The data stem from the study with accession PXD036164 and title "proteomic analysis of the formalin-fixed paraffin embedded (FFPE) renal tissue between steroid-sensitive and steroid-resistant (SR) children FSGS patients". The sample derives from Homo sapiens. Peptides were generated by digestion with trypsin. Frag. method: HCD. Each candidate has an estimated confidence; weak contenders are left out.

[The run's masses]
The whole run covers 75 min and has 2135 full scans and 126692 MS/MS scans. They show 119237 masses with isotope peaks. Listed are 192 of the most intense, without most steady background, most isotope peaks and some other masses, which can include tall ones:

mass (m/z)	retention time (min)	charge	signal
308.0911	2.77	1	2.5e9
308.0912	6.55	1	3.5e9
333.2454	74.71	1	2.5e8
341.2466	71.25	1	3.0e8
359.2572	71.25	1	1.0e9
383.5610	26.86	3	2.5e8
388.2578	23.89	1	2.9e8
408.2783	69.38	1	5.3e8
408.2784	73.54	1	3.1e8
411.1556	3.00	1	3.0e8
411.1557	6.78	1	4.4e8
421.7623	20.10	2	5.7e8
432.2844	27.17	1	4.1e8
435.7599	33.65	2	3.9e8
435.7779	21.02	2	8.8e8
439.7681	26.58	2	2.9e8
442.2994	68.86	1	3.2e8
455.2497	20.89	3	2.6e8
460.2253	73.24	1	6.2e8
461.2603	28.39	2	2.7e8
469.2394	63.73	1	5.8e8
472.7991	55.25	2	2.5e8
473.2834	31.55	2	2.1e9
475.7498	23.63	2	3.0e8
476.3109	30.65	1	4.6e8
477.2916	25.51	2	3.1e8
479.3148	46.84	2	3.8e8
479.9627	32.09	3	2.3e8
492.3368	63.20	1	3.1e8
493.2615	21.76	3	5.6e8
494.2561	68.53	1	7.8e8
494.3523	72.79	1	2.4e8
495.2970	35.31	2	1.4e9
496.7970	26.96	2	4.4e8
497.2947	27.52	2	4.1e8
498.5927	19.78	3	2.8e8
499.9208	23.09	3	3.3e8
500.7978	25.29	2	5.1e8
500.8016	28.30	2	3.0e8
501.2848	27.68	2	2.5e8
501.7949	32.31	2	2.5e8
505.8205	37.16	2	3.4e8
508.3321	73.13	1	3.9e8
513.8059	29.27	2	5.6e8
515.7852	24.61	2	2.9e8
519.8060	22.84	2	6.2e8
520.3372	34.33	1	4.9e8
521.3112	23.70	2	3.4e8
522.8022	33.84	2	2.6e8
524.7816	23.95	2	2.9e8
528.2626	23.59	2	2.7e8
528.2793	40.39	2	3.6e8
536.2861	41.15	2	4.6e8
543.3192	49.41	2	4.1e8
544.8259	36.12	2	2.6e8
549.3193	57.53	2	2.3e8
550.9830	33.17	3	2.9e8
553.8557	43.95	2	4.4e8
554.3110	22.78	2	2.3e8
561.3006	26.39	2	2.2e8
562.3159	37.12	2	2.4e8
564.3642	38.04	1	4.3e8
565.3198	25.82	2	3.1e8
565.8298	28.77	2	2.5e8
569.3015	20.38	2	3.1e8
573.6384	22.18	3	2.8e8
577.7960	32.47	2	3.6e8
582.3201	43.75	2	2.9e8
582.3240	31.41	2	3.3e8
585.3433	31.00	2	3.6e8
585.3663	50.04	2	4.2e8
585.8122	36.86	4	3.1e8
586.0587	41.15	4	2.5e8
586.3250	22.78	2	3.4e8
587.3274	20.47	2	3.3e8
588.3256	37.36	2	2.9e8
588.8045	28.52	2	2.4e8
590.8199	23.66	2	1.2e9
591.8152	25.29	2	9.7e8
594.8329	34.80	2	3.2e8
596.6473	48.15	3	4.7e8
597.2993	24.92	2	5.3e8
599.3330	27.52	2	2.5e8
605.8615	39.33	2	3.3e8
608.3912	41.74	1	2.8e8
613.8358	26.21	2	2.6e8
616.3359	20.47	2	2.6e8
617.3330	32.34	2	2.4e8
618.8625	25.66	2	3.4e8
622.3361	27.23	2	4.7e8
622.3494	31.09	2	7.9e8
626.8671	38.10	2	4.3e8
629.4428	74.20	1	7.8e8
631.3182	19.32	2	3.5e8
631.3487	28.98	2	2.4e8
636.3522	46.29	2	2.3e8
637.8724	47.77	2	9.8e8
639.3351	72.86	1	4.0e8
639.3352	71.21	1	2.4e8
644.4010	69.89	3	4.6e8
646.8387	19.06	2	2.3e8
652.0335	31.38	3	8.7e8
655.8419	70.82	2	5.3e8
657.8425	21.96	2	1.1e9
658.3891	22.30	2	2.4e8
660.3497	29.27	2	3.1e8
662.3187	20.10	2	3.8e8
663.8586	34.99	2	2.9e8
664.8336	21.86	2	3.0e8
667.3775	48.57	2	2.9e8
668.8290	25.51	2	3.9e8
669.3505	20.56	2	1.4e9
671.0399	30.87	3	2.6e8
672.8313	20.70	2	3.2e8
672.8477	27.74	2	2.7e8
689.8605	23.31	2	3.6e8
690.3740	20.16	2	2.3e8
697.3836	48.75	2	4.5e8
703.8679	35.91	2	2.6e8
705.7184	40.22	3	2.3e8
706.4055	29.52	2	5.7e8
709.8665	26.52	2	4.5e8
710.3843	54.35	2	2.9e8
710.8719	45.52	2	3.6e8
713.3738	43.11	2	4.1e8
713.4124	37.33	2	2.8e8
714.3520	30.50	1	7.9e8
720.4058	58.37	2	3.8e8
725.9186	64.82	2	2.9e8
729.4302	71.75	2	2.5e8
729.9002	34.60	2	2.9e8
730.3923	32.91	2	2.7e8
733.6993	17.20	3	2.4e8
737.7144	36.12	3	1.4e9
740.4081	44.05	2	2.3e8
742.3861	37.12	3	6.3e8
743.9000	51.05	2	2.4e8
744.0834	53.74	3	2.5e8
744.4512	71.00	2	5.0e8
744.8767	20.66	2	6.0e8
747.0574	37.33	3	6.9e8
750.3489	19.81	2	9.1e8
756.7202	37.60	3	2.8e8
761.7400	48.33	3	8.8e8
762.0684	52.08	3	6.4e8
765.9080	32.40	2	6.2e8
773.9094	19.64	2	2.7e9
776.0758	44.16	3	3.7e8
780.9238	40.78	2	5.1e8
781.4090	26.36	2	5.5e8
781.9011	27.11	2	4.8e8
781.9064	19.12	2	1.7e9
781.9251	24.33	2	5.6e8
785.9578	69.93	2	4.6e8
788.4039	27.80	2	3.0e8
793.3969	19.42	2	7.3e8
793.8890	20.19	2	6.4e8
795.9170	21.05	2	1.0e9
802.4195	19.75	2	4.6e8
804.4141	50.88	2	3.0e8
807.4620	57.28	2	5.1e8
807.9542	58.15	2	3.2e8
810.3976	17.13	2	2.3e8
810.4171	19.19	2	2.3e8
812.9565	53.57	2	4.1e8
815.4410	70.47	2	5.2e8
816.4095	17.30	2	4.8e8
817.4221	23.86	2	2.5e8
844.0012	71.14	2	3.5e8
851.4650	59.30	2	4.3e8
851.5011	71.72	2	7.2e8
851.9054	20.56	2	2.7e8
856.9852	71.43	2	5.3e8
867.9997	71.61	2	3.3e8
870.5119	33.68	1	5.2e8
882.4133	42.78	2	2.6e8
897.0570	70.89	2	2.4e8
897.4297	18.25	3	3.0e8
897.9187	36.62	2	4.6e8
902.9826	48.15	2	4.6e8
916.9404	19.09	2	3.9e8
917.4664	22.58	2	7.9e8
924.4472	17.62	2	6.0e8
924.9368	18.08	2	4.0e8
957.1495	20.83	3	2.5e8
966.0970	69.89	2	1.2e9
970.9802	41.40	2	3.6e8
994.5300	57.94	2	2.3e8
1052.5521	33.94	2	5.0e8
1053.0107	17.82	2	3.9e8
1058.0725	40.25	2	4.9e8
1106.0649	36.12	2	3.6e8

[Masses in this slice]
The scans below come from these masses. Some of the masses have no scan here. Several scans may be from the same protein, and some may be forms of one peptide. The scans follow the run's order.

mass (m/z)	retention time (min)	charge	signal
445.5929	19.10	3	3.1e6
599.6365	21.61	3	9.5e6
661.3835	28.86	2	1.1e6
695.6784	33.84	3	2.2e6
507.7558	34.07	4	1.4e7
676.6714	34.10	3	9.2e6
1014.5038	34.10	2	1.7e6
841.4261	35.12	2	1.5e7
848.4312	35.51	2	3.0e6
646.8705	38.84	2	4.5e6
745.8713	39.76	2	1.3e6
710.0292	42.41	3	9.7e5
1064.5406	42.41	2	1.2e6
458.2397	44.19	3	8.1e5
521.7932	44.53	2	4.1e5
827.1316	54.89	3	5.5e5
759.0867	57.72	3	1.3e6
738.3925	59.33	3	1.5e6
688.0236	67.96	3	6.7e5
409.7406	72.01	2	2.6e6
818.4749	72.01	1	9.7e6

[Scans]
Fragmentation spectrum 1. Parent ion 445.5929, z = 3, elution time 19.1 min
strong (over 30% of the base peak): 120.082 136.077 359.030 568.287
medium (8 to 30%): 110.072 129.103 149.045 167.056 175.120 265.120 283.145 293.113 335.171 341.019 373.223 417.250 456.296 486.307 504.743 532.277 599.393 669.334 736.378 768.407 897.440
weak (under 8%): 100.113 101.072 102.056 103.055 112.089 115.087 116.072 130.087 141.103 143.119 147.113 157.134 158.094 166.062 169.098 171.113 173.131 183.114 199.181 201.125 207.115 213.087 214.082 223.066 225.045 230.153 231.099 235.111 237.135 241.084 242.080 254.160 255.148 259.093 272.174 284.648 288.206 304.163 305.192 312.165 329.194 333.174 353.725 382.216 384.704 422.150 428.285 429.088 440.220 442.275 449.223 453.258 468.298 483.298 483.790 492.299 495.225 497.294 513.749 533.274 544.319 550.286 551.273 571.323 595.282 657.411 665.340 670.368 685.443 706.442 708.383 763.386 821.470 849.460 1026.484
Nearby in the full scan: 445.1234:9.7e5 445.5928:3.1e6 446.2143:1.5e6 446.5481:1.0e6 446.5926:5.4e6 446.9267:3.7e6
Marked peaks: 175.12 -> y1, 272.17 -> y2, 373.22 -> y3, 486.31 -> y4, 599.39 -> y5, 254.16 -> b2, 453.26 -> b4, 568.29 -> b5, 284.65 -> b5++, 665.34 -> b6, 333.17 -> b6++, 736.38 -> b7, 849.46 -> b8, 158.09 -> y1-NH3, 255.15 -> y2-NH3, 468.30 -> y4-H2O, 237.14 -> b2-NH3, 708.38 -> a7, 821.47 -> a8, 101.07 -> immonium Q, 112.09 -> immonium R-NH3
Top candidate: RPQADPALLTPR [99%]
Source protein: Translation initiation factor IF-2, mitochondrial (MTIF2, P46199)
Likely co-fragmented peptide: FYEEVHDLER [z=3] - 304.16 -> y2, 417.25 -> y3, 532.28 -> y4, 669.33 -> y5, 768.41 -> y6

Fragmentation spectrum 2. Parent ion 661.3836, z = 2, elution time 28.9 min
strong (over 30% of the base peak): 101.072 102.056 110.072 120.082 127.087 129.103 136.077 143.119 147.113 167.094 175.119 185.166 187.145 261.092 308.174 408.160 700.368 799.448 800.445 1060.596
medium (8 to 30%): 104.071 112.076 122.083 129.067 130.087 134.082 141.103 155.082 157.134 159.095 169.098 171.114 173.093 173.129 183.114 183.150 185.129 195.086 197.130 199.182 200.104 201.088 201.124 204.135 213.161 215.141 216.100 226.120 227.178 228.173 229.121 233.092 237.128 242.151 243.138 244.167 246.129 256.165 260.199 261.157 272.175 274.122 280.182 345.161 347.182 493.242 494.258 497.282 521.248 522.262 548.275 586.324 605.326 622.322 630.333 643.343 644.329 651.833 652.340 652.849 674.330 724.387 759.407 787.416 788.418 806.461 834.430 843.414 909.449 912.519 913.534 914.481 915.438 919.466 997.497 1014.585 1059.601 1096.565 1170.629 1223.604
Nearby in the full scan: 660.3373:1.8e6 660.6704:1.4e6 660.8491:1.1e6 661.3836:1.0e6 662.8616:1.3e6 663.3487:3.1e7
Marked peaks: 147.11 -> y1, 204.14 -> y2, 261.16 -> y3, 913.53 -> y9, 1014.59 -> y10, 308.17 -> b2, 129.10 -> y1-H2O, 130.09 -> y1-NH3, 167.09 -> a1, 102.06 -> immonium E, 110.07 -> immonium H
Top candidate: H[+57.0215]LTPVTLELGGK [35%] or [+57.0215]-HLTPVTLELGGK [20%]
Localization is not certain.
Source protein: Aldehyde dehydrogenase family 3 member A2 (ALDH3A2, P51648) (or a close relative), if the peptide is right

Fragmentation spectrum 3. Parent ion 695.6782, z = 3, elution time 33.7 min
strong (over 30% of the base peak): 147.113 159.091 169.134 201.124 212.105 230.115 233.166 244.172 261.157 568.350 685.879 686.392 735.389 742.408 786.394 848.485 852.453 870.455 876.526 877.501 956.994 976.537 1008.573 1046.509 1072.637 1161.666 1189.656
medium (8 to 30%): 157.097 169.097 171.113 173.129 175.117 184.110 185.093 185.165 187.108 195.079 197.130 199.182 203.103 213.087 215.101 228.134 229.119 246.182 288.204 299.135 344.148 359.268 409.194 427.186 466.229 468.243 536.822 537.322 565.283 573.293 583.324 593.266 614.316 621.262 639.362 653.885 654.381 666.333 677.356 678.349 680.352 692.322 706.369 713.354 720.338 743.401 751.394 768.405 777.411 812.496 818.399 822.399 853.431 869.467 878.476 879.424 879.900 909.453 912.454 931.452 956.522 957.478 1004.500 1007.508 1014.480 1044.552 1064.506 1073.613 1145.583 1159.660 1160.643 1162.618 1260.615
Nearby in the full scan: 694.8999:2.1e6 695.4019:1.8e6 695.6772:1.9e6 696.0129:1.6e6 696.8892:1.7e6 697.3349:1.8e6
Marked peaks: 147.11 -> y1, 852.45 -> y6, 909.45 -> y7, 1046.51 -> y8, 1145.58 -> y9, 573.29 -> y9++, 1260.62 -> y10, 680.35 -> y11++, 786.39 -> y13++, 879.42 -> y15++, 215.10 -> b2, 187.11 -> a2, 159.09 -> immonium W
Top candidate: VDIDAPDVDVHGPDWH[+57.0215]LK [45%] or VDIDAPDVDVHGPD[+57.0215]WHLK [15%] or VDIDAPDVDVH[+57.0215]GPDWHLK [10%]
Localization is not certain.
Source protein: Neuroblast differentiation-associated protein AHNAK (AHNAK, Q09666), if the peptide is right

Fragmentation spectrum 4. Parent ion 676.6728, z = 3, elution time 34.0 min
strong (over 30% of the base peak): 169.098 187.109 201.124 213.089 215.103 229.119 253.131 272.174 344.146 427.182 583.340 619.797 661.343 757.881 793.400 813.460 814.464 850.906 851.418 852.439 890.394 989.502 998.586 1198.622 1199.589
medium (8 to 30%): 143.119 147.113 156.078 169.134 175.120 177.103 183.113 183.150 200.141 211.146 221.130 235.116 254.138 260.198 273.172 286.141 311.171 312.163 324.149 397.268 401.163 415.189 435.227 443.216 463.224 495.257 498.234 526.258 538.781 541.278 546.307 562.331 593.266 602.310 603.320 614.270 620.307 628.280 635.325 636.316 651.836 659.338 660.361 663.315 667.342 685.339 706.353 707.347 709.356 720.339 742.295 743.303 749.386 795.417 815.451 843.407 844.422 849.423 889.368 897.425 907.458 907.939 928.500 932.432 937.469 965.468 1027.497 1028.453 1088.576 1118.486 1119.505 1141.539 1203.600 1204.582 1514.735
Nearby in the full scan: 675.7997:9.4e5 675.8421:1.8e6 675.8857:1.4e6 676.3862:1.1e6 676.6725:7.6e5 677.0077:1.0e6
Marked peaks: 147.11 -> y1, 260.20 -> y2, 583.34 -> y4, 795.42 -> y6, 852.44 -> y7, 989.50 -> y8, 495.26 -> y8++, 1088.58 -> y9, 1203.60 -> y10, 602.31 -> y10++, 651.84 -> y11++, 709.36 -> y12++, 1514.74 -> y13, 757.88 -> y13++, 793.40 -> y14++, 850.91 -> y15++, 907.46 -> y16++, 215.10 -> b2, 443.22 -> b4, 932.43 -> b17-H2O++, 187.11 -> a2, 344.15 -> internal-DID, 427.18 -> internal-PDVD, 526.26 -> internal-PDVDV, 663.32 -> internal-PDVDVH
Top candidate: VDIDAPDVDVHGPDWHLK [99%]
Source protein: Neuroblast differentiation-associated protein AHNAK (AHNAK, Q09666)

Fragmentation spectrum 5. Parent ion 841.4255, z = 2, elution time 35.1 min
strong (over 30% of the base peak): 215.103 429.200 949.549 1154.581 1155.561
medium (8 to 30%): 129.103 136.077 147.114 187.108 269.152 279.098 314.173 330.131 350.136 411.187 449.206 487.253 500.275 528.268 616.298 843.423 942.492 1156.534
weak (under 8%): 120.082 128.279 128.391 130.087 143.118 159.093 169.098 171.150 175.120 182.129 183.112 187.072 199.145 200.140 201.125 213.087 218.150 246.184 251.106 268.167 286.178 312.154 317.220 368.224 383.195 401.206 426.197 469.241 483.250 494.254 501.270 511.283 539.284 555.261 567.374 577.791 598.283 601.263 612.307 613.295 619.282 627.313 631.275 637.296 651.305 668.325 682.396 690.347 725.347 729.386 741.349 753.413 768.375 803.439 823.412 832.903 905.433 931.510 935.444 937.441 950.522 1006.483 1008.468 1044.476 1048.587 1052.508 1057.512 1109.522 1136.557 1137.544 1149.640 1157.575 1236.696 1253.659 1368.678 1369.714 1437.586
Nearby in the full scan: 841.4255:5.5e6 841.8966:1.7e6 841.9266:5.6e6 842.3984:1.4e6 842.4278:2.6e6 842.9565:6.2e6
Marked peaks: 147.11 -> y1, 218.15 -> y2, 487.25 -> y5, 616.30 -> y6, 729.39 -> y7, 843.42 -> y8, 942.49 -> y9, 1057.51 -> y10, 1154.58 -> y11, 577.79 -> y11++, 1253.66 -> y12, 1368.68 -> y13, 215.10 -> b2, 314.17 -> b3, 429.20 -> b4, 528.27 -> b5, 129.10 -> y1-H2O, 130.09 -> y1-NH3, 200.14 -> y2-H2O, 201.13 -> y2-NH3, 469.24 -> y5-H2O, 598.28 -> y6-H2O, 1136.56 -> y11-H2O, 1137.54 -> y11-NH3, 411.19 -> b4-H2O, 935.44 -> b9-H2O, 187.11 -> a2, 286.18 -> a3, 401.21 -> a4, 500.28 -> a5, 832.90 -> precursor-NH3++, 187.07 -> internal-EG, 213.09 -> internal-PD, 330.13 -> internal-DVD, 539.28 -> internal-PDVNI, 668.33 -> internal-PDVNIE
Top candidate: VDVDVPDVNIEGPDAK [99%]
Source protein: Neuroblast differentiation-associated protein AHNAK (AHNAK, Q09666)

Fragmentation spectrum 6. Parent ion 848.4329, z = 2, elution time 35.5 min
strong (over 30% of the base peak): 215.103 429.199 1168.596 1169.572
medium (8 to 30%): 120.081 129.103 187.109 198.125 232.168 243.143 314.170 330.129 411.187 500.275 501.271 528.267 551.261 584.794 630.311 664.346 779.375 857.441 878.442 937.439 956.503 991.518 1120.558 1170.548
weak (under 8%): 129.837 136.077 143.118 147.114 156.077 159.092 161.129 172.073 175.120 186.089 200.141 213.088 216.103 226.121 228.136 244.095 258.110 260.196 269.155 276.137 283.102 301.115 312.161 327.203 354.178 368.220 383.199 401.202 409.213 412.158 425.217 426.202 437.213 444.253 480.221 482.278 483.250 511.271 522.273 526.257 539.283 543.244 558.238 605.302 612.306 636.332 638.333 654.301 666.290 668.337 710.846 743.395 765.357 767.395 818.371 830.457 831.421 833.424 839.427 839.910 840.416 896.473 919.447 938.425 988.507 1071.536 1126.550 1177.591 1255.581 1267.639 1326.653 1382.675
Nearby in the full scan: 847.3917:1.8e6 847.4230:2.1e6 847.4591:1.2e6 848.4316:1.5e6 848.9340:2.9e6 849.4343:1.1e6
Marked peaks: nothing assigned
Top candidate: no peptide assigned

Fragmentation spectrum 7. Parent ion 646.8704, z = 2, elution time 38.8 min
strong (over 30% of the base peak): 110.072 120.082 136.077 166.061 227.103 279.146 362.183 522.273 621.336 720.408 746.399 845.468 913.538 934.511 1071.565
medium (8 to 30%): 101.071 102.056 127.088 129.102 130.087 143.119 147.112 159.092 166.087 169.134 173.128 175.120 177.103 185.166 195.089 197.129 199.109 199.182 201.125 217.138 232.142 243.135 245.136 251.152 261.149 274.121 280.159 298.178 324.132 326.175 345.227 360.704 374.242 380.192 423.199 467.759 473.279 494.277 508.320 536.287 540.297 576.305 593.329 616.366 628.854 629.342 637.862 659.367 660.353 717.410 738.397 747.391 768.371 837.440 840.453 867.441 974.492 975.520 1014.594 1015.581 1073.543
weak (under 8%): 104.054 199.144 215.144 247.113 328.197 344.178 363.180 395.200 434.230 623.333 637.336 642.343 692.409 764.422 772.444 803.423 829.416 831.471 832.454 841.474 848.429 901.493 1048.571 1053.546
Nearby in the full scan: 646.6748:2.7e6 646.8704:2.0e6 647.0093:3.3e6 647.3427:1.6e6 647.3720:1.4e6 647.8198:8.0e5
Marked peaks: 147.11 -> y1, 374.24 -> y4, 616.37 -> y6, 717.41 -> y7, 913.54 -> y9, 1014.59 -> y10, 166.06 -> b1, 279.15 -> b2, 380.19 -> b3, 576.31 -> b5, 129.10 -> y1-H2O, 130.09 -> y1-NH3, 362.18 -> b3-H2O, 772.44 -> b7-H2O, 901.49 -> b8-H2O, 1071.57 -> b10-H2O, 536.29 -> b10-H2O++, 251.15 -> a2, 637.86 -> precursor-H2O++, 298.18 -> internal-TPV, 102.06 -> immonium E, 110.07 -> immonium H
Top candidate: [+27.9949]-HLTPVTLELGGK [85%]
Source protein: Aldehyde dehydrogenase family 3 member A2 (ALDH3A2, P51648) (or a close relative)

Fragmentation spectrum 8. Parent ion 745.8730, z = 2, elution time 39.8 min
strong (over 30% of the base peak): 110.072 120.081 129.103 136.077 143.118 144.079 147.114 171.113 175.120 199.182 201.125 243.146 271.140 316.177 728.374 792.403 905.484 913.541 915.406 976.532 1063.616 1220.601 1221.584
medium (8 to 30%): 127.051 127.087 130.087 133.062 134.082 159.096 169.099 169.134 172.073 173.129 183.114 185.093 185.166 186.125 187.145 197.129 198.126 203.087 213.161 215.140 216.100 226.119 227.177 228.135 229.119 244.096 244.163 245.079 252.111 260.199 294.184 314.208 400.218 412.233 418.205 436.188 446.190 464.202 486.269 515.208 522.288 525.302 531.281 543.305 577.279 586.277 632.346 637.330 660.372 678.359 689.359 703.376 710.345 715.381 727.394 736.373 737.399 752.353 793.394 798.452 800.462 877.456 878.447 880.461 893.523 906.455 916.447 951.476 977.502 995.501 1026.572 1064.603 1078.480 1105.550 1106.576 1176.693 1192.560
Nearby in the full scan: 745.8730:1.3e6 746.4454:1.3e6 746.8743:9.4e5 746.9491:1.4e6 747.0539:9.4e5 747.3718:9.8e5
Marked peaks: 175.12 -> y1, 418.21 -> y3, 531.28 -> y4, 678.36 -> y5, 792.40 -> y6, 905.48 -> y7, 976.53 -> y8, 1105.55 -> y9, 1220.60 -> y10, 172.07 -> b1, 271.14 -> b2, 515.21 -> b4, 144.08 -> a1, 243.15 -> a2, 120.08 -> immonium F
Top candidate: [+57.0215]-NVDEAINFINER [85%]
Source protein: Aldehyde dehydrogenase family 3 member A2 (ALDH3A2, P51648)

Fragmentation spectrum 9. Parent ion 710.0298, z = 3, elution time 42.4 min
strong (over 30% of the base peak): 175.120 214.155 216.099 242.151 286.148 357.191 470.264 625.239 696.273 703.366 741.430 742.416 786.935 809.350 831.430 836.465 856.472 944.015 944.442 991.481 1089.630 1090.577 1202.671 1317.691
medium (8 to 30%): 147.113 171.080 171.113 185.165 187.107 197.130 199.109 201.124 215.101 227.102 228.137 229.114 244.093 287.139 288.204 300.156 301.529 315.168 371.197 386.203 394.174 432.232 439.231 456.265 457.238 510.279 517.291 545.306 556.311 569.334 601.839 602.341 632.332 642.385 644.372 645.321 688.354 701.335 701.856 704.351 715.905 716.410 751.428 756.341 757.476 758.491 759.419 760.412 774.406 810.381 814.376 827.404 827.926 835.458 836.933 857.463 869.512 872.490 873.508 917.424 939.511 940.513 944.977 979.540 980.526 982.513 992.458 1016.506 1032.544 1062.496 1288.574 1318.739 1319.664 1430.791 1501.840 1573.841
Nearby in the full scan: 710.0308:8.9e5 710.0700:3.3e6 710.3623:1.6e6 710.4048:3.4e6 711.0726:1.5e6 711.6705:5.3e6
Marked peaks: 175.12 -> y1, 545.31 -> y4, 632.33 -> y5, 703.37 -> y6, 774.41 -> y7, 831.43 -> y8, 991.48 -> y9, 1062.50 -> y10, 1288.57 -> y12, 357.19 -> b3, 456.27 -> b4, 569.33 -> b5, 286.15 -> y2-H2O, 287.14 -> y2-NH3, 704.35 -> precursor-NH3+++
Top candidate: VWAVLPSSPEAC[+57.0215]GAASLQER [99%]
Source protein: Iron-sulfur cluster assembly factor IBA57, mitochondrial (IBA57, Q5T440)

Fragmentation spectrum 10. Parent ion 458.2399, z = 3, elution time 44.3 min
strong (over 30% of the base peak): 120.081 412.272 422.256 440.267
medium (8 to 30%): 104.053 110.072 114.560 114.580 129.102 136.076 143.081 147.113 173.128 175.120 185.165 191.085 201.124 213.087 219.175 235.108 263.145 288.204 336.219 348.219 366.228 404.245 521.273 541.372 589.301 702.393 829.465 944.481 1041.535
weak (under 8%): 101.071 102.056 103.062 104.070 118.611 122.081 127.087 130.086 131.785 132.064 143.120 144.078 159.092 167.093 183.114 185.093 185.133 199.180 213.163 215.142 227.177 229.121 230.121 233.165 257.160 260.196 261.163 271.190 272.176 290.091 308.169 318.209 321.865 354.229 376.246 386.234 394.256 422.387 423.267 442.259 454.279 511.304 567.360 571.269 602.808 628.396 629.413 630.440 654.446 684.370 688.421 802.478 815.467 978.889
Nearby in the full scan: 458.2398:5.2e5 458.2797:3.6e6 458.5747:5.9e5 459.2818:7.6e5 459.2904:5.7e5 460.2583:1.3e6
Marked peaks: 147.11 -> y1, 260.20 -> y2, 454.28 -> y3, 567.36 -> y4, 829.47 -> y6, 944.48 -> y7, 1041.54 -> y8, 521.27 -> y8++, 201.12 -> b2, 129.10 -> y1-H2O, 130.09 -> y1-NH3, 183.11 -> b2-H2O, 173.13 -> a2, 104.05 -> immonium M, 110.07 -> immonium H, 120.08 -> immonium F
Top candidate: ISMPDFDLH[+57.0215]LK [75%]
Source protein: Neuroblast differentiation-associated protein AHNAK (AHNAK, Q09666), if the peptide is right

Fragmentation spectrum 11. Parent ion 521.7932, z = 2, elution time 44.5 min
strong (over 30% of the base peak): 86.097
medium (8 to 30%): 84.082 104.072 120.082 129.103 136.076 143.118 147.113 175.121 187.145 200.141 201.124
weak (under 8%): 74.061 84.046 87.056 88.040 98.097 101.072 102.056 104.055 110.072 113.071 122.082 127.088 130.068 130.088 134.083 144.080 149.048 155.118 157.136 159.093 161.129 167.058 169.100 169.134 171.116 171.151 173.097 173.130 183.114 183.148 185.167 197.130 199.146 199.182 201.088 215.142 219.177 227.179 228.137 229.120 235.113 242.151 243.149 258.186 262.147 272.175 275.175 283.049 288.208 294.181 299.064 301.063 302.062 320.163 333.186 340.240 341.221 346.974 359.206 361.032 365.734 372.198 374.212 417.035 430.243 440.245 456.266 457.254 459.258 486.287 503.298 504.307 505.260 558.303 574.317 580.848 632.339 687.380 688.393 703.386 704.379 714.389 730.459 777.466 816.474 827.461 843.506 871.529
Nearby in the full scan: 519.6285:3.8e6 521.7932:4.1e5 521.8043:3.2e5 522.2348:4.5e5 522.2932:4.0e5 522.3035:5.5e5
Marked peaks: 175.12 -> y1, 272.18 -> y2, 430.24 -> y4, 558.30 -> y5, 372.20 -> b3, 714.39 -> b6, 74.06 -> immonium T, 84.05 -> immonium E-H2O, 84.08 -> immonium K-NH3, 86.10 -> immonium L/I, 87.06 -> immonium N, 101.07 -> immonium Q, 102.06 -> immonium E
Top candidate: KENIQTGPR [25%]
Source protein: Androglobin (ADGB, Q8N7X0), if the peptide is right

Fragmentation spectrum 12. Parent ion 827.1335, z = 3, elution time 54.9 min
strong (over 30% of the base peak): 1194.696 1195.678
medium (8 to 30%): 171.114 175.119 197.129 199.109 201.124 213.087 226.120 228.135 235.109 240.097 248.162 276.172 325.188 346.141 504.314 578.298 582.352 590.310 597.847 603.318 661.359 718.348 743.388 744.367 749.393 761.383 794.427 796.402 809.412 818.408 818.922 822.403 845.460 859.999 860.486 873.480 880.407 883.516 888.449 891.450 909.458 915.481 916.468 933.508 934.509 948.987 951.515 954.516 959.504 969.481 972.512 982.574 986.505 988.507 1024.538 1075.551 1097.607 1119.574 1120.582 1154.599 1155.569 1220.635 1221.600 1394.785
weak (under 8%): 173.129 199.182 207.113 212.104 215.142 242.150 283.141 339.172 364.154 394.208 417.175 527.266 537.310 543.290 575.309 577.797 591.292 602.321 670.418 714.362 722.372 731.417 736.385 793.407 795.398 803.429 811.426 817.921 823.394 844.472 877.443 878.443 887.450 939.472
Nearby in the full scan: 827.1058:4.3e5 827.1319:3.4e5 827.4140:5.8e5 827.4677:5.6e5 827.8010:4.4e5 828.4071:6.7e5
Marked peaks: 670.42 -> y6, 1194.70 -> y11, 597.85 -> y11++, 1394.79 -> y13, 860.00 -> y16++, 1097.61 -> y21++, 199.11 -> b2, 603.32 -> b6, 761.38 -> b8, 986.51 -> b10, 969.48 -> b10-NH3, 1154.60 -> b12-H2O, 1155.57 -> b12-NH3, 171.11 -> a2, 325.19 -> internal-PQV
Top candidate: TPSFGISAPQVSIPDVNVNLK[+14.0157]GPK [30%]
Source protein: Neuroblast differentiation-associated protein AHNAK (AHNAK, Q09666), if the peptide is right

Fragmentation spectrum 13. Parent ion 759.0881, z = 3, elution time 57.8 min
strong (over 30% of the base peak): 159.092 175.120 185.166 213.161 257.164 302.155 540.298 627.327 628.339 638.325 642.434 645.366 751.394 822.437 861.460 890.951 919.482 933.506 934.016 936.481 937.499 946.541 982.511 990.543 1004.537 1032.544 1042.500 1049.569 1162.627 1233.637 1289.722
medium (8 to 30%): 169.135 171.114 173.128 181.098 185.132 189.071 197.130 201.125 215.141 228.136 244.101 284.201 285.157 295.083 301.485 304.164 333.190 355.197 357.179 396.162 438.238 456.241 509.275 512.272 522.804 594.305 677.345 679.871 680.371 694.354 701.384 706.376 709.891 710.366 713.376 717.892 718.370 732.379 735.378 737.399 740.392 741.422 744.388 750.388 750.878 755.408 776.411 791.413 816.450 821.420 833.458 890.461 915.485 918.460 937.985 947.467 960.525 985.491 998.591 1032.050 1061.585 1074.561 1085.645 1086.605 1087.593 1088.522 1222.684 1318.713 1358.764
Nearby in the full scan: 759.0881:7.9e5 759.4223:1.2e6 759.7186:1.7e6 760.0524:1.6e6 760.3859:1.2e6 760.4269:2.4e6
Marked peaks: nothing assigned
Top candidate: not identified

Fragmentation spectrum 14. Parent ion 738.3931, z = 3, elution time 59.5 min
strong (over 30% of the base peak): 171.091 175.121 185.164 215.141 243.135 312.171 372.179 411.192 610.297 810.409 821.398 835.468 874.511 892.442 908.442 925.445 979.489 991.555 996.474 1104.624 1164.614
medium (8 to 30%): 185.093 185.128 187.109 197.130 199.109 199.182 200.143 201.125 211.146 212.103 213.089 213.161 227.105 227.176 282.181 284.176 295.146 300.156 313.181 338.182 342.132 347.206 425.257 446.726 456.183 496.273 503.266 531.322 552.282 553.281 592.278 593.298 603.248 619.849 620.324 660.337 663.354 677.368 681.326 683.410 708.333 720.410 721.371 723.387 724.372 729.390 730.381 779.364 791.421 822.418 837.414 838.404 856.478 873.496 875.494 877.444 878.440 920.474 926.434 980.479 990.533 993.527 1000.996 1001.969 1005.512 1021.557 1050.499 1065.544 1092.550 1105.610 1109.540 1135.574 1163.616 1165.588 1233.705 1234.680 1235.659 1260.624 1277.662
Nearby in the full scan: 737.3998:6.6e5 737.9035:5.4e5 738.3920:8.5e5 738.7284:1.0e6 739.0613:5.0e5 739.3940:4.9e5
Marked peaks: 175.12 -> y1, 338.18 -> y2, 553.28 -> y4, 610.30 -> y5, 723.39 -> y6, 810.41 -> y7, 925.45 -> y8, 996.47 -> y9, 1109.54 -> y10, 1001.00 -> y19++, 213.16 -> b2, 920.47 -> b9, 592.28 -> y5-H2O, 1092.55 -> y10-NH3, 185.16 -> a2, 300.16 -> internal-LAD, 342.13 -> internal-DPE
Top candidate: VIPPTDPEALALADSLGSQYR [99%]
Source protein: Periplakin (PPL, O60437)

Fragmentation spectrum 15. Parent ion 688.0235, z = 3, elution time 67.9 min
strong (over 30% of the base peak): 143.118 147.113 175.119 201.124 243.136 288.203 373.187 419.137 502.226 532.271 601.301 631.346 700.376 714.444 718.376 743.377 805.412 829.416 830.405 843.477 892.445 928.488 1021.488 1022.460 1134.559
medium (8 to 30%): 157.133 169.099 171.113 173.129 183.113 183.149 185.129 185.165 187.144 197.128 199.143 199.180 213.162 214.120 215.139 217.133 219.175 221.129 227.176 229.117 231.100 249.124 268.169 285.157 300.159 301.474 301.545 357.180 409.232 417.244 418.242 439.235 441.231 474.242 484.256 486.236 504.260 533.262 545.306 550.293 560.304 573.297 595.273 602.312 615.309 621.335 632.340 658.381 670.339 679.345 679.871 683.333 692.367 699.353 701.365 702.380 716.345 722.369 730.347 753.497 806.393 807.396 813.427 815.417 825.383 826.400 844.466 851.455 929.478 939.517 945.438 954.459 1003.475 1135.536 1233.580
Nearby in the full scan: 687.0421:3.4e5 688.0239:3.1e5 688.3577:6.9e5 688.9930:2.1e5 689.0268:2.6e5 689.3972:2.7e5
Marked peaks: 175.12 -> y1, 288.20 -> y2, 417.24 -> y3, 532.27 -> y4, 631.35 -> y5, 718.38 -> y6, 805.41 -> y7, 892.45 -> y8, 1021.49 -> y9, 1134.56 -> y10, 229.12 -> b2, 601.30 -> b5, 730.35 -> b6, 829.42 -> b7, 928.49 -> b8, 1003.48 -> y9-H2O, 722.37 -> y13-H2O++, 201.12 -> a2, 357.18 -> internal-QEV, 373.19 -> internal-PFQ
Top candidate: LDPFQEVVLESSSVDELR [99%]
Source protein: Ubiquitin carboxyl-terminal hydrolase 47 (USP47, Q96K76)

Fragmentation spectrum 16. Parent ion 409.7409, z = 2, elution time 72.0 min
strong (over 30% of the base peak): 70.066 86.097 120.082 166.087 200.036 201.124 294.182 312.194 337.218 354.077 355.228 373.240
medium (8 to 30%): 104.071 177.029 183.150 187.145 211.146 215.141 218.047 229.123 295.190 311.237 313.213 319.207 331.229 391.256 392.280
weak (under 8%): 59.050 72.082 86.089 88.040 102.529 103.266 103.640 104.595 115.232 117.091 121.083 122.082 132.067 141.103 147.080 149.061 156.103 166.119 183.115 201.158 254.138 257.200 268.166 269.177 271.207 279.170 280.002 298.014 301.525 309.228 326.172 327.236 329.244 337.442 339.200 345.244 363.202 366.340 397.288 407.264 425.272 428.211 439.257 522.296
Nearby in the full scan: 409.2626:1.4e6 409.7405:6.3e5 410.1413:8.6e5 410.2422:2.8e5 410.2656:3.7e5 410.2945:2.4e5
Marked peaks: 166.09 -> y1, 279.17 -> y2, 229.12 -> b2, 326.17 -> b3, 439.26 -> b4, 522.30 -> b5-H2O, 88.04 -> a1, 201.12 -> a2, 294.18 -> internal-PLT-H2O, 312.19 -> internal-PLT, 70.07 -> immonium P, 86.10 -> immonium L/I, 120.08 -> immonium F, 121.08 -> immonium F iso1
Top candidate: DLPLTLF [90%]
Source protein: Ribokinase (RBKS, Q9H477)

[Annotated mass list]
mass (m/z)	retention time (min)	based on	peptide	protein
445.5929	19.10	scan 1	RPQADPALLTPR	MTIF2
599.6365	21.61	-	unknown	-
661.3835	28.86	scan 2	H[+57.0215]LTPVTLELGGK (only a guess)	ALDH3A2 (or a close relative), if the peptide is right
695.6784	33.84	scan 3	VDIDAPDVDVHGPDWH[+57.0215]LK (only a guess)	AHNAK, if the peptide is right
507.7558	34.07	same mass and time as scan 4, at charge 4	VDIDAPDVDVHGPDWHLK	AHNAK
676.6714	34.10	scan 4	VDIDAPDVDVHGPDWHLK	AHNAK
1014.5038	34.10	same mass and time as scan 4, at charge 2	VDIDAPDVDVHGPDWHLK	AHNAK
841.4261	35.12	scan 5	VDVDVPDVNIEGPDAK	AHNAK
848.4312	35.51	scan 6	unknown	-
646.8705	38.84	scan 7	[+27.9949]-HLTPVTLELGGK	ALDH3A2 (or a close relative)
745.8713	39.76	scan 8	[+57.0215]-NVDEAINFINER	ALDH3A2
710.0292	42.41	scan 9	VWAVLPSSPEAC[+57.0215]GAASLQER	IBA57
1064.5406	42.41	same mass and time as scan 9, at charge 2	VWAVLPSSPEAC[+57.0215]GAASLQER	IBA57
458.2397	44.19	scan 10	ISMPDFDLH[+57.0215]LK (uncertain)	AHNAK, if the peptide is right
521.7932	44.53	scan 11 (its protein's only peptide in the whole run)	KENIQTGPR (only a guess)	ADGB, if the peptide is right (rests on one peptide)
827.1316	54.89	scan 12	TPSFGISAPQVSIPDVNVNLK[+14.0157]GPK (only a guess)	AHNAK, if the peptide is right
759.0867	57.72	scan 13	unknown	-
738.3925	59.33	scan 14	VIPPTDPEALALADSLGSQYR	PPL
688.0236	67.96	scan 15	LDPFQEVVLESSSVDELR	USP47
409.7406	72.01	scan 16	DLPLTLF	RBKS
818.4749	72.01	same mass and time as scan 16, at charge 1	DLPLTLF	RBKS

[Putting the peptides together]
- Scans 4 and 5: 2 peptides of Neuroblast differentiation-associated protein AHNAK (AHNAK, Q09666). These scans cover residues 731-748 and 3186-3201 of its 5890 residues. Scans 3, 10 and 12 may belong here too.
- Scans 7 and 8: 2 peptides of Aldehyde dehydrogenase family 3 member A2 (ALDH3A2, P51648). These scans cover residues 200-211 and 344-355 of its 485 residues. 1 of the peptides could also come from a close relative. Scan 2 may belong here too.